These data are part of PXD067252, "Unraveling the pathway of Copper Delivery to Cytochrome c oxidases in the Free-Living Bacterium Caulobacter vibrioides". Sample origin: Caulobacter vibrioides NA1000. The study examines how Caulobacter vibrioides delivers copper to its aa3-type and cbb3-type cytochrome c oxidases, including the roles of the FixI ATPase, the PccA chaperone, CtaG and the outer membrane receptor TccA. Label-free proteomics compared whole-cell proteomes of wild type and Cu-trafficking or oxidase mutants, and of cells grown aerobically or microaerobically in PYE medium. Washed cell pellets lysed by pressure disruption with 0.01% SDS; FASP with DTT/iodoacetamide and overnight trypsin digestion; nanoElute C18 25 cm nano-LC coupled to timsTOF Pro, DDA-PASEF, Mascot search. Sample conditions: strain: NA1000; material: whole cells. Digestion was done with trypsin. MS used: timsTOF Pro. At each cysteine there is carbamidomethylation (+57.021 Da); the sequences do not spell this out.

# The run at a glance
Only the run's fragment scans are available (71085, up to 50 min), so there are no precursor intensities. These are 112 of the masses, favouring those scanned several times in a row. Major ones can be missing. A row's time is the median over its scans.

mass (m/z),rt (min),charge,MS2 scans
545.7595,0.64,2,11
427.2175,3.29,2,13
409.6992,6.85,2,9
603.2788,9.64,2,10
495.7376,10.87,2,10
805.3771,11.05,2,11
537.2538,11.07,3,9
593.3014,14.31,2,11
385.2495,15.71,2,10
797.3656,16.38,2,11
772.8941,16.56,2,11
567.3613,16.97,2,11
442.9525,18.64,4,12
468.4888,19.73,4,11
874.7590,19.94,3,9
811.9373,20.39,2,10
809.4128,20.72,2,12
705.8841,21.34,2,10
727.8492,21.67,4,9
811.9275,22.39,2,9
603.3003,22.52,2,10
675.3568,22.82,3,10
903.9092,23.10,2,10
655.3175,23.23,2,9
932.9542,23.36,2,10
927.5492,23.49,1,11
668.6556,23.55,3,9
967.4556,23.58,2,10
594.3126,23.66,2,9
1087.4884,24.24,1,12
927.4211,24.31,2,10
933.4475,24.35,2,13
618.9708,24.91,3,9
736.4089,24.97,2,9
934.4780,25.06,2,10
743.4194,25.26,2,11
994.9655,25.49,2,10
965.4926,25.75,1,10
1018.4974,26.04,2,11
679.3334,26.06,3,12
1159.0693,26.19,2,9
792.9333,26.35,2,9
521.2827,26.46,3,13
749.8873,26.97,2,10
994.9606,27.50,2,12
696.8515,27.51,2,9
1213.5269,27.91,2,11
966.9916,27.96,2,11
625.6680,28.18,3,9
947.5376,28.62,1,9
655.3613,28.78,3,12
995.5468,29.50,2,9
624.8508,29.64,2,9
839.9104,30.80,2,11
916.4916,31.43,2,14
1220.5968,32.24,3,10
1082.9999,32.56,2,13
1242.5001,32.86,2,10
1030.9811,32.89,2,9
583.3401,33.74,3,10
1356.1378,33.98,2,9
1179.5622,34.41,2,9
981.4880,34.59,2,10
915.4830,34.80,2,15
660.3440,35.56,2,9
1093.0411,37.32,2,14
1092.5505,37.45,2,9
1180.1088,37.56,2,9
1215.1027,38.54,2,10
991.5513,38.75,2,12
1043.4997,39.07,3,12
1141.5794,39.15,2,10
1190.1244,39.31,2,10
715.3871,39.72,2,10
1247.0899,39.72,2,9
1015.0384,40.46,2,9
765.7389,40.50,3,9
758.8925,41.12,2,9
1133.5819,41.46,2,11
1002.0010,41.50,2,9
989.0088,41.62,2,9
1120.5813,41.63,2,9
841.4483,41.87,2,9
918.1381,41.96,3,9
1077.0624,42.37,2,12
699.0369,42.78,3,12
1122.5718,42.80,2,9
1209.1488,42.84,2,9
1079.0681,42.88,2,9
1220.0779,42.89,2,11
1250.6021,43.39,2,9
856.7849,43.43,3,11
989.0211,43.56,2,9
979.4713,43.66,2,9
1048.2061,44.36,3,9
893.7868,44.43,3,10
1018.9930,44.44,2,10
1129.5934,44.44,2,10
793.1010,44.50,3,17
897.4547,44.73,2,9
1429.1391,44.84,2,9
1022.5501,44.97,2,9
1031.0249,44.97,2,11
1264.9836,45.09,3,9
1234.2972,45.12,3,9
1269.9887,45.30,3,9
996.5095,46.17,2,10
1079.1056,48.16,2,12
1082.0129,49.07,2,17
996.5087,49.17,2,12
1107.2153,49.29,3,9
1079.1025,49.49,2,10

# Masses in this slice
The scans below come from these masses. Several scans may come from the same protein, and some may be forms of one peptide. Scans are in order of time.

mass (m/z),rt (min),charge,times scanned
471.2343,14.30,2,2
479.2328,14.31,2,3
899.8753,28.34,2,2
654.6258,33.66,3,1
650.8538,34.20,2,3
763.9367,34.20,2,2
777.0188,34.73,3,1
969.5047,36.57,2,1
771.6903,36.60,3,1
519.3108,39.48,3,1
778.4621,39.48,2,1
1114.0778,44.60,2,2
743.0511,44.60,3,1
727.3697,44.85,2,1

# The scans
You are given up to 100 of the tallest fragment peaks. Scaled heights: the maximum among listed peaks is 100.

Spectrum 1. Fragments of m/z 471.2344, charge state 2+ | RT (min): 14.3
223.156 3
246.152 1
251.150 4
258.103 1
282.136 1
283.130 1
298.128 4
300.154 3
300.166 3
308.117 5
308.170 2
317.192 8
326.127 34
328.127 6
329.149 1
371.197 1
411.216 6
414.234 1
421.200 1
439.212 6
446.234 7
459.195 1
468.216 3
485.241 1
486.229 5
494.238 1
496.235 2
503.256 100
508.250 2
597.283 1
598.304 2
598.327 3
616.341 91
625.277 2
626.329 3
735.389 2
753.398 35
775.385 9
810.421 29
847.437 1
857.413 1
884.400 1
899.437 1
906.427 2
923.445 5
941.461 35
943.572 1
Fragment assignments: y3 = 317.192, y4 = 446.234, y5 = 503.256, y6 = 616.341, y7 = 753.398, y8 = 810.421, b3 = 326.127, b4 = 439.212, b5 = 496.235, b6 = 625.277, y3-NH3 = 300.166, y5-H2O = 485.241, y5-NH3 = 486.229, y6-H2O = 598.327, y7-H2O = 735.389, b3-H2O = 308.117, b4-H2O = 421.200, a4 = 411.216, a6 = 597.283, precursor = 941.461, internal HL-CO = 223.156, internal HL = 251.150, internal LGE = 300.154, internal GHL = 308.170
Top candidate: MGHLGEAAR, near certain, 99%
Protein: NAD(P)H-quinone reductase (CCNA_00279, A0A0H3C375)

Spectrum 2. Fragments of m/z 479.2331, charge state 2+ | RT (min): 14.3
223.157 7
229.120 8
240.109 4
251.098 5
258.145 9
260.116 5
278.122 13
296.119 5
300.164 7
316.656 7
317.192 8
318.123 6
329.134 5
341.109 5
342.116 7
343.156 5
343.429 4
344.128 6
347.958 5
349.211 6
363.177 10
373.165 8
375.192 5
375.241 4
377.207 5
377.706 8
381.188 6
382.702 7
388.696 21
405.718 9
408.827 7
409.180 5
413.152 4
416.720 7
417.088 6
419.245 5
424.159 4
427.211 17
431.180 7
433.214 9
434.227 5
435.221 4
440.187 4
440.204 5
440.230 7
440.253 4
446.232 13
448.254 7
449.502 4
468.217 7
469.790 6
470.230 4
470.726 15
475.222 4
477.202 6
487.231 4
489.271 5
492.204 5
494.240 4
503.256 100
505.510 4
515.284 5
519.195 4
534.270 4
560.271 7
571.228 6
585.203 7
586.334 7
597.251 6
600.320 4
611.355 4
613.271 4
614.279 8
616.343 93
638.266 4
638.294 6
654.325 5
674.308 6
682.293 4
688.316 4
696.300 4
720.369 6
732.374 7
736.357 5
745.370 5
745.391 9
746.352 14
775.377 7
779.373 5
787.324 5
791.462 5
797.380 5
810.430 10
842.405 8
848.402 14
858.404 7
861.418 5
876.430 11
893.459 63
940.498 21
Relative to scan 1, this peptide measures about 16.00 Da heavier. The peaks in common include scan 1's y3, y4, y5, y6 and y8.
Fragment assignments: y3 = 317.192, y4 = 446.232, y5 = 503.256, y6 = 616.343, y7++ = 377.207, y8 = 810.430, y8++ = 405.718, y3-NH3 = 300.164, precursor-H2O++ = 470.230, precursor-NH3++ = 470.726
Top candidate: M[+15.9949]GHLGEAAR, near certain, 99%
Protein: NAD(P)H-quinone reductase (CCNA_00279, A0A0H3C375)

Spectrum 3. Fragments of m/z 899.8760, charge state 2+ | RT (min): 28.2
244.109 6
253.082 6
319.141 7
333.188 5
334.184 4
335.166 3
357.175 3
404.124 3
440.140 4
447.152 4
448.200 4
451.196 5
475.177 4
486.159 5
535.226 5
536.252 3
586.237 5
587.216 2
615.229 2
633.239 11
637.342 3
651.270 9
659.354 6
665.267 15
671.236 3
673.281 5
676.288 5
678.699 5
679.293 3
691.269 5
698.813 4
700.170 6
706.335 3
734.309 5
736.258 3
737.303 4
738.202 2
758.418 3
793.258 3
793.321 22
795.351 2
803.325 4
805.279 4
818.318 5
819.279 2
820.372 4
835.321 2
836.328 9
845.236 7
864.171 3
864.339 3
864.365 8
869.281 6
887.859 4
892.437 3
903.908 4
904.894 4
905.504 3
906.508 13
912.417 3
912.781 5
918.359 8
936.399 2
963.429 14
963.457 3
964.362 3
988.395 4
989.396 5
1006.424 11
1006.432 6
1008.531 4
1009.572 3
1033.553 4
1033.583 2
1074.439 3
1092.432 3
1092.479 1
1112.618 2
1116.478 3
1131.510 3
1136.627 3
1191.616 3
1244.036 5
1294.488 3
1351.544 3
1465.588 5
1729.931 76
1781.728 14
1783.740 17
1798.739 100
Fragment assignments: y3 = 333.188, y6 = 665.267, y8 = 793.321, y9 = 864.365, y10 = 963.429, y11 = 1092.479, y14++ = 676.288, y15 = 1465.588, b3 = 448.200, b4 = 535.226, b7 = 836.328, b9 = 1006.424, b13 = 1351.544, b5-NH3 = 633.239, b7-H2O = 818.318, b7-NH3 = 819.279, b8-NH3 = 918.359, b9-NH3 = 989.396, b11-H2O = 1116.478, precursor = 1798.739, internal GEVA = 357.175, internal ACGN[+0.9840] = 404.124
Top candidate: FWNSDGEVAGACGN[+0.9840]GTR, near certain, 98%
Protein: Diaminopimelate epimerase (dapF, B8GVW2)

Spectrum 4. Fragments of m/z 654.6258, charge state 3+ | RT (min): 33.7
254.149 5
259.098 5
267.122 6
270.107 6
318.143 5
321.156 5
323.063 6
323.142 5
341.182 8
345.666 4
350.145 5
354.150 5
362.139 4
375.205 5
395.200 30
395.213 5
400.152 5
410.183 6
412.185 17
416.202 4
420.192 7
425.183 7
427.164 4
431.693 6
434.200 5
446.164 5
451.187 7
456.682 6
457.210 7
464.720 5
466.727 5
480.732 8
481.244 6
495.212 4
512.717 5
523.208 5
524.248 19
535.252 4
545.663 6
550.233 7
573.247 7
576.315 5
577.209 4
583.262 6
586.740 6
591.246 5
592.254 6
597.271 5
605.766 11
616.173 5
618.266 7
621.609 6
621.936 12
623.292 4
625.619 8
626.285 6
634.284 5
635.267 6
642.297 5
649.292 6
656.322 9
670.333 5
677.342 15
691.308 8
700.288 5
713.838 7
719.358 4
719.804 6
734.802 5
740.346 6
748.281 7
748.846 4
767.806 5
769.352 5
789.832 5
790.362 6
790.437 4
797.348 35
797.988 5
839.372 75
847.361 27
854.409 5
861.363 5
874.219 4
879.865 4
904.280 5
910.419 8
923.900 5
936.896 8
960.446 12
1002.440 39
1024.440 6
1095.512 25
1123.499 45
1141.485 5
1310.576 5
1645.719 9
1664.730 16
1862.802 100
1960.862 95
Fragment assignments: y3 = 395.200, y4 = 524.248, y6 = 839.372, y6++ = 420.192, y7 = 1002.440, y10++ = 691.308, y12++ = 797.348, y13 = 1664.730, y14+++ = 583.262, y15 = 1862.802, y15+++ = 621.609, b8 = 847.361, b9 = 960.446, b9++ = 480.732, b10 = 1123.499, b12++ = 719.804, y5-H2O = 635.267, y5-H2O++ = 318.143, a10 = 1095.512, internal DT[-18.0106]A = 270.107, internal PDH = 350.145
Top candidate: VDT[-18.0106]APDHELYWEEYGR, toss-up, 60% or VD[-18.0106]TAPDHELYWEEYGR, long shot, 25%
These differ only in where the modification sits.
Protein: Proline iminopeptidase (CCNA_01567, A0A0H3C8E6)

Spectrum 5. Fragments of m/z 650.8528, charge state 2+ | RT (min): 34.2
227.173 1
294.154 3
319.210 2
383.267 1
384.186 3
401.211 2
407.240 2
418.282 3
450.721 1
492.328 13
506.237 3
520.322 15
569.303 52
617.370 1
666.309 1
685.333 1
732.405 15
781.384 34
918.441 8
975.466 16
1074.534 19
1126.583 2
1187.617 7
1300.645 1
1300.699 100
Fragment assignments: y3 = 401.211, y5 = 569.303, y7 = 781.384, y8 = 918.441, y9 = 975.466, y10 = 1074.534, y11 = 1187.617, b2 = 227.173, b4 = 383.267, b5 = 520.322, b6 = 617.370, b7 = 732.405, b11 = 1126.583, y3-NH3 = 384.186, y6-H2O = 666.309, y8-H2O++ = 450.721, a5 = 492.328, precursor = 1300.699, internal VGH = 294.154, internal LVGH = 407.240
Top candidate: ILVGHPDPAPER, near certain, 99%
Protein: NAD(P)H-quinone reductase (CCNA_00279, A0A0H3C375)

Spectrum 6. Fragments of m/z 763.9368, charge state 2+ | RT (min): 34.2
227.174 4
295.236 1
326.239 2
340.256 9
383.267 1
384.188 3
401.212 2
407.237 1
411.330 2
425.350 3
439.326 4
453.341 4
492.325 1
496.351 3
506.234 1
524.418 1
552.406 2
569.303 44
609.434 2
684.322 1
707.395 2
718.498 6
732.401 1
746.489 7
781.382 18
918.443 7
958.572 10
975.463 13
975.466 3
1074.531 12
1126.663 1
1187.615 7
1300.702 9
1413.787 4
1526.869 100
Relative to scan 5, the neutral mass is about 226.17 Da heavier. The peaks in common include scan 5's b2, y3, y5, y7, y8, y9, y10 and y11. Shifted by that mass: scan 5's b4 to 609.434 (b6 here), b5 to 746.489 (b7 here), b7 to 958.572 (b9 here).
Fragment assignments: y3 = 401.212, y5 = 569.303, y6 = 684.322, y7 = 781.382, y8 = 918.443, y9 = 975.463, y10 = 1074.531, y11 = 1187.615, y12 = 1300.702, y13 = 1413.787, y13++ = 707.395, b2 = 227.174, b3 = 340.256, b4 = 453.341, b5 = 552.406, b6 = 609.434, b7 = 746.489, b9 = 958.572, b11 = 1126.663, y3-NH3 = 384.188, a4 = 425.350, a5 = 524.418, a7 = 718.498, precursor = 1526.869, internal ILVG = 383.267, internal LVGH = 407.237, internal LILV = 439.326
Top candidate: ILILVGHPDPAPER, near certain, 99%
Protein: NAD(P)H-quinone reductase (CCNA_00279, A0A0H3C375)

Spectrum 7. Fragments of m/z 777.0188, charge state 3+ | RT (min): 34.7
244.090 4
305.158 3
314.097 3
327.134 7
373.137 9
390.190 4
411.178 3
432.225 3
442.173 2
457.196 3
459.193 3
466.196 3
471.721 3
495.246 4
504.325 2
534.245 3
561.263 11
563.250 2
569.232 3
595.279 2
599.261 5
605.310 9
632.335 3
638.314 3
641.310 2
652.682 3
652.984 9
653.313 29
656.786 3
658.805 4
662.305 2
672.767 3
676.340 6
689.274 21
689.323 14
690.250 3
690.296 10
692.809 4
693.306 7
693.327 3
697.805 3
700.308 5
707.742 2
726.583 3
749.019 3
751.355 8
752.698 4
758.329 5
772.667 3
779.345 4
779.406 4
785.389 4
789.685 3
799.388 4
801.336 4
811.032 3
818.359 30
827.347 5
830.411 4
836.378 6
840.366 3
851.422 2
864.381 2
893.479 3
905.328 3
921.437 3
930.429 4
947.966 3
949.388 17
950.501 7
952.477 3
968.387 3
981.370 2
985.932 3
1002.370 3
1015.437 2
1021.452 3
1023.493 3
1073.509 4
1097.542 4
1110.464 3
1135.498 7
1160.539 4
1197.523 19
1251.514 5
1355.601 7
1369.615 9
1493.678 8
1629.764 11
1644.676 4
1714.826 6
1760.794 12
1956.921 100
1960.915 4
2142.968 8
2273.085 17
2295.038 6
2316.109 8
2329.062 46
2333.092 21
Fragment assignments: y5 = 605.310, y6 = 676.340, y7 = 836.378, y10 = 1021.452, y14 = 1369.615, y16 = 1629.764, y17 = 1760.794, y18++ = 930.429, y19 = 1956.921, y21 = 2142.968, b3 = 244.090, b4 = 373.137, b7 = 700.308, b16 = 1493.678, b17++ = 827.347, y7-H2O = 818.359, y18-H2O++ = 921.437
Top candidate: ADGEPVMFLHGGPGGACAPVM[+15.9949]SR, near certain, 99%
Protein: Proline iminopeptidase (CCNA_01567, A0A0H3C8E6)

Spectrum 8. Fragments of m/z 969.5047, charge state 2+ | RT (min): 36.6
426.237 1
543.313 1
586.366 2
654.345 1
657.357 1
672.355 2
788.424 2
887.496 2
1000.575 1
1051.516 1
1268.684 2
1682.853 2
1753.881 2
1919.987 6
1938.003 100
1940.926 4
Fragment assignments: y5 = 586.366, y7 = 788.424, y8 = 887.496, y9 = 1000.575, y15 = 1682.853, y16 = 1753.881, b10 = 1051.516, precursor = 1938.003
Top candidate: ALANNTTDHLVSDINALR, very likely, 90%
Protein: Proline iminopeptidase (CCNA_01567, A0A0H3C8E6)

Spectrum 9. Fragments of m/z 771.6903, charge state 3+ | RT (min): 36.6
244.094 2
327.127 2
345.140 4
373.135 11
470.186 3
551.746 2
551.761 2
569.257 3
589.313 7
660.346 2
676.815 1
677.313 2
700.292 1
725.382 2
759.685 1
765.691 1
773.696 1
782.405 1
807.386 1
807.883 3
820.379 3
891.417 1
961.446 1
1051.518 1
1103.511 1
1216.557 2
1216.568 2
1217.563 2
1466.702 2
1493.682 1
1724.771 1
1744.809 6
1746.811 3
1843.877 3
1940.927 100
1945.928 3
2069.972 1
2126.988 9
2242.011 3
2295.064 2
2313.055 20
Relative to scan 7, the neutral mass is about 15.99 Da lighter. Shared peaks include scan 7's b3, b4, b7 and b16. Moved by the same mass: scan 7's y5 to 589.313, y6 to 660.346, y7 to 820.379, y17 to 1744.809, y19 to 1940.927.
Fragment assignments: y5 = 589.313, y6 = 660.346, y7 = 820.379, y8 = 891.417, y11++ = 551.761, y13 = 1216.557, y14++ = 677.313, y15 = 1466.702, y16++ = 807.386, y17 = 1744.809, y18 = 1843.877, y19 = 1940.927, y20 = 2069.972, y21 = 2126.988, y22 = 2242.011, b3 = 244.094, b4 = 373.135, b5 = 470.186, b6 = 569.257, b7 = 700.292, b16 = 1493.682, a4 = 345.140, precursor-H2O+++ = 765.691, precursor = 2313.055, internal PVMFLH = 725.382, y13 13C = 1217.563
Top candidate: ADGEPVMFLHGGPGGACAPVMSR, near certain, 99%
Protein: Proline iminopeptidase (CCNA_01567, A0A0H3C8E6)

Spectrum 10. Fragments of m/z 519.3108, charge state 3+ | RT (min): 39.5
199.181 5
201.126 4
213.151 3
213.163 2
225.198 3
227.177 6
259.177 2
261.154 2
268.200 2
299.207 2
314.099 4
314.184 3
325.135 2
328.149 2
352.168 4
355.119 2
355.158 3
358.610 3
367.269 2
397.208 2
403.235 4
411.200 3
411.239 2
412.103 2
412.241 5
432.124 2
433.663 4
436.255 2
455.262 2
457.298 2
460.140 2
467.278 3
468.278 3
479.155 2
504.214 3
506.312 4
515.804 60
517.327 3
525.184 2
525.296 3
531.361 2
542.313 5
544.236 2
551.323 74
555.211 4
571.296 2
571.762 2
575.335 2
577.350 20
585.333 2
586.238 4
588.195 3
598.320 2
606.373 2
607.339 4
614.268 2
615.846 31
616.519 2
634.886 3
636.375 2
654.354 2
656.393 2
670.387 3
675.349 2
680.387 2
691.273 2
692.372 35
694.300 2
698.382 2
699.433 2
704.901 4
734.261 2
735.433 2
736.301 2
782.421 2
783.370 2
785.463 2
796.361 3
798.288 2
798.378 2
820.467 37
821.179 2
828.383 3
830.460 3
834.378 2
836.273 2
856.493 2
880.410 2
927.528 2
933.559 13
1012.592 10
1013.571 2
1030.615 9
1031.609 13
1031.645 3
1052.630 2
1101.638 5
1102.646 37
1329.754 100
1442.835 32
Fragment assignments: y4 = 506.312, y5 = 577.350, y6 = 692.372, y7 = 820.467, y8 = 933.559, y8++ = 467.278, y9 = 1030.615, y9++ = 515.804, y10 = 1101.638, y10++ = 551.323, y11++ = 615.846, y12 = 1329.754, y13 = 1442.835, b2 = 227.177, y6-NH3 = 675.349, y9-H2O = 1012.592, y9-NH3 = 1013.571, y10-H2O++ = 542.313, y11-NH3++ = 607.339, a2 = 199.181, internal VEAP = 397.208, internal AFLA = 403.235
Top candidate: LLVEAPIKDAFLAR, near certain, 99%
Protein: NADP+-dependent gamma-glutamyl-gamma-aminobutyraldehyde dehydrogenase (CCNA_03243, A0A0H3CB65)

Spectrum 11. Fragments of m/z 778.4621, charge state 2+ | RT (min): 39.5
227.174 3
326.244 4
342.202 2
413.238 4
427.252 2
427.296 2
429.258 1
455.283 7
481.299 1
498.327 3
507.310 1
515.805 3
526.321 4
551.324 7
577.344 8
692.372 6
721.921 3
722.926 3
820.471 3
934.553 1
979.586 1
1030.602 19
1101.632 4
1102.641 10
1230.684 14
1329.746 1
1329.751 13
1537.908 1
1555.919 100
The same neutral mass as scan 10, in a different charge state and at about the same time. The peaks in common include scan 10's y5, y6, y7, y9, y9++, y10, y10++ and y12.
Fragment assignments: y5 = 577.344, y6 = 692.372, y7 = 820.471, y9 = 1030.602, y9++ = 515.805, y10 = 1101.632, y10++ = 551.324, y11 = 1230.684, y12 = 1329.751, y13++ = 721.921, b2 = 227.174, b3 = 326.244, b4 = 455.283, b5 = 526.321, b9 = 979.586, a5 = 498.327, precursor = 1555.919, internal LVE = 342.202, internal LVEA = 413.238
Top candidate: LLVEAPIKDAFLAR, near certain, 99%
Protein: NADP+-dependent gamma-glutamyl-gamma-aminobutyraldehyde dehydrogenase (CCNA_03243, A0A0H3CB65)

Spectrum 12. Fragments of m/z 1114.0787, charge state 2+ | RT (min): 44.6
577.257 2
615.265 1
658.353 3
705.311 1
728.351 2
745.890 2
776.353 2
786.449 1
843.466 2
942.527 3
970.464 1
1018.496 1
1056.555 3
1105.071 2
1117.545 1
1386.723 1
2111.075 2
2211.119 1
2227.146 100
Fragment assignments: y6 = 658.353, y7 = 786.449, y8 = 843.466, y9 = 942.527, y13 = 1386.723, y20++ = 1056.555, b6 = 615.265, b7 = 728.351, b9 = 970.464, b20-NH3++ = 1018.496, precursor-H2O++ = 1105.071, precursor = 2227.146
Top candidate: DADELALLESLDVGKPISDAR, very likely, 90%
Protein: NADP+-dependent gamma-glutamyl-gamma-aminobutyraldehyde dehydrogenase (CCNA_03243, A0A0H3CB65)

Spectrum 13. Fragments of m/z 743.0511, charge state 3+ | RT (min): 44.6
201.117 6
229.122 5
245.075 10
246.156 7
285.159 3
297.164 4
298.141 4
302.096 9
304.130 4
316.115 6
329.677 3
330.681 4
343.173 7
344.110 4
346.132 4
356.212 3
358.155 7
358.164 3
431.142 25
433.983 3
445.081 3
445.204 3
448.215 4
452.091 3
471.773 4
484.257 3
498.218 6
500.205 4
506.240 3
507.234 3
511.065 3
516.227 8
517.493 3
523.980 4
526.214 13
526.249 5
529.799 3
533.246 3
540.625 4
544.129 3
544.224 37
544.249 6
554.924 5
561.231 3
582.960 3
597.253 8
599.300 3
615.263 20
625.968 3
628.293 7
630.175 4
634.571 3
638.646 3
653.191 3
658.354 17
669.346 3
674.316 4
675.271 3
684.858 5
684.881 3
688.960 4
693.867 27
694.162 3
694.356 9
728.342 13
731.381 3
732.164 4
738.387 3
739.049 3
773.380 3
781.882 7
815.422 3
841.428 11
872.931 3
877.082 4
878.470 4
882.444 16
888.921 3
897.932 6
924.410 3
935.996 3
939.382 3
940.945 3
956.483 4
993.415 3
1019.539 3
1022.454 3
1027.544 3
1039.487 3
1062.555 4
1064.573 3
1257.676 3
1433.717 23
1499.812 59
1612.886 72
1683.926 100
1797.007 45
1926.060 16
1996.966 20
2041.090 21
Same neutral mass as scan 12, in a different charge state and at about the same time. Shared peaks include that scan's b6, b7 and y6.
Fragment assignments: y2 = 246.156, y4 = 448.215, y6 = 658.354, y6++ = 329.677, y9++ = 471.773, y12 = 1257.676, y13++ = 693.867, y14 = 1499.812, y15 = 1612.886, y16 = 1683.926, y17 = 1797.007, y18 = 1926.060, y19 = 2041.090, b3 = 302.096, b4 = 431.142, b5 = 544.224, b6 = 615.263, b7 = 728.342, b8 = 841.428, y3-H2O = 343.173, y13-H2O++ = 684.858, b5-H2O = 526.214, b6-H2O = 597.253, b10-H2O = 1039.487, a5 = 516.227, internal DE = 245.075, internal ADE = 316.115, internal DEL = 358.164
Top candidate: DADELALLESLDVGKPISDAR, near certain, 99%
Protein: NADP+-dependent gamma-glutamyl-gamma-aminobutyraldehyde dehydrogenase (CCNA_03243, A0A0H3CB65)

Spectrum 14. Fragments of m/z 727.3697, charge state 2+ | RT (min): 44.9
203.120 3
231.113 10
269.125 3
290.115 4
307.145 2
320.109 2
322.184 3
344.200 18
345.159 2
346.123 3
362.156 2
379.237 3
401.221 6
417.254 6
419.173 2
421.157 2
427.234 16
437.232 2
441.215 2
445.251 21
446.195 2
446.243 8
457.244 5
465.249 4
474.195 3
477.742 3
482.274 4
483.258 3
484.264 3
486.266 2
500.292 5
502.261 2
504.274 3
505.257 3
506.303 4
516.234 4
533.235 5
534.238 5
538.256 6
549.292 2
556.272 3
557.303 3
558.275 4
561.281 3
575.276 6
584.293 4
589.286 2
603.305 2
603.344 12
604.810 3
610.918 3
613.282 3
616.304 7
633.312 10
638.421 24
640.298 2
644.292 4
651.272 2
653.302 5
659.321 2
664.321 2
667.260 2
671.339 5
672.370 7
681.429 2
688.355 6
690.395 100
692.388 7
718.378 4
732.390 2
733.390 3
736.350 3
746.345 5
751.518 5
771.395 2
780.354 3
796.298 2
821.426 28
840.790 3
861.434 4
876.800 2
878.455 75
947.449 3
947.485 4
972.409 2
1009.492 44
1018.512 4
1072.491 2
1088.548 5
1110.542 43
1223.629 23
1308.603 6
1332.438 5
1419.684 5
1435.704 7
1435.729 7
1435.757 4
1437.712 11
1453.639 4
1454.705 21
Fragment assignments: y2 = 322.184, y4 = 506.303, y6 = 690.395, y7 = 821.426, y8 = 878.455, y9 = 1009.492, y9++ = 505.257, y10 = 1110.542, y11 = 1223.629, b2 = 231.113, b3 = 344.200, b4 = 445.251, b6 = 633.312, y6-H2O = 672.370, y8-NH3 = 861.434, y11-H2O++ = 603.305, b4-H2O = 427.234, b5-H2O = 558.275, b7-H2O = 746.345, a2 = 203.120, a4 = 417.254, precursor-H2O++ = 718.378, internal TMG = 290.115, internal MGM = 320.109, internal TMGM = 421.157
Top candidate: MVLTMGMPSAIFR, near certain, 99%
Protein: NAD(P)H-quinone reductase (CCNA_00279, A0A0H3C375)

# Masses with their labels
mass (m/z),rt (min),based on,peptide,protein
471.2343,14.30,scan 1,MGHLGEAAR,NAD(P)H-quinone reductase (A0A0H3C375)
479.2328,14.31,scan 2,M[+15.9949]GHLGEAAR,NAD(P)H-quinone reductase (A0A0H3C375)
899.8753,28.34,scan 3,FWNSDGEVAGACGN[+0.9840]GTR,dapF
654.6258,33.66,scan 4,VDT[-18.0106]APDHELYWEEYGR (site uncertain),Proline iminopeptidase (A0A0H3C8E6)
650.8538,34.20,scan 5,ILVGHPDPAPER,NAD(P)H-quinone reductase (A0A0H3C375)
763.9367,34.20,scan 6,ILILVGHPDPAPER,NAD(P)H-quinone reductase (A0A0H3C375)
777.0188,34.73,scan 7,ADGEPVMFLHGGPGGACAPVM[+15.9949]SR,Proline iminopeptidase (A0A0H3C8E6)
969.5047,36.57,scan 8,ALANNTTDHLVSDINALR,Proline iminopeptidase (A0A0H3C8E6)
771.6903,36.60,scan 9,ADGEPVMFLHGGPGGACAPVMSR,Proline iminopeptidase (A0A0H3C8E6)
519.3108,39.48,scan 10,LLVEAPIKDAFLAR,NADP+-dependent gamma-glutamyl-gamma-aminobutyraldehyde dehydrogenase (A0A0H3CB65)
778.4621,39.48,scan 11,LLVEAPIKDAFLAR,NADP+-dependent gamma-glutamyl-gamma-aminobutyraldehyde dehydrogenase (A0A0H3CB65)
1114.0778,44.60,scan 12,DADELALLESLDVGKPISDAR,NADP+-dependent gamma-glutamyl-gamma-aminobutyraldehyde dehydrogenase (A0A0H3CB65)
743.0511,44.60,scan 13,DADELALLESLDVGKPISDAR,NADP+-dependent gamma-glutamyl-gamma-aminobutyraldehyde dehydrogenase (A0A0H3CB65)
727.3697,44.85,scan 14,MVLTMGMPSAIFR,NAD(P)H-quinone reductase (A0A0H3C375)

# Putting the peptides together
- Scans 1, 2, 5, 6 and 14: 4 peptides of NAD(P)H-quinone reductase (CCNA_00279, A0A0H3C375). These scans cover residues 8-21, 129-141 and 188-196 of its 196 residues.
- Scans 4, 7, 8 and 9: 3 peptides of Proline iminopeptidase (CCNA_01567, A0A0H3C8E6). These scans cover residues 31-69 and 101-118 of its 361 residues.
- Scans 10, 11, 12 and 13: 2 peptides of NADP+-dependent gamma-glutamyl-gamma-aminobutyraldehyde dehydrogenase (CCNA_03243, A0A0H3CB65). These scans cover residues 98-118 and 309-322 of its 499 residues.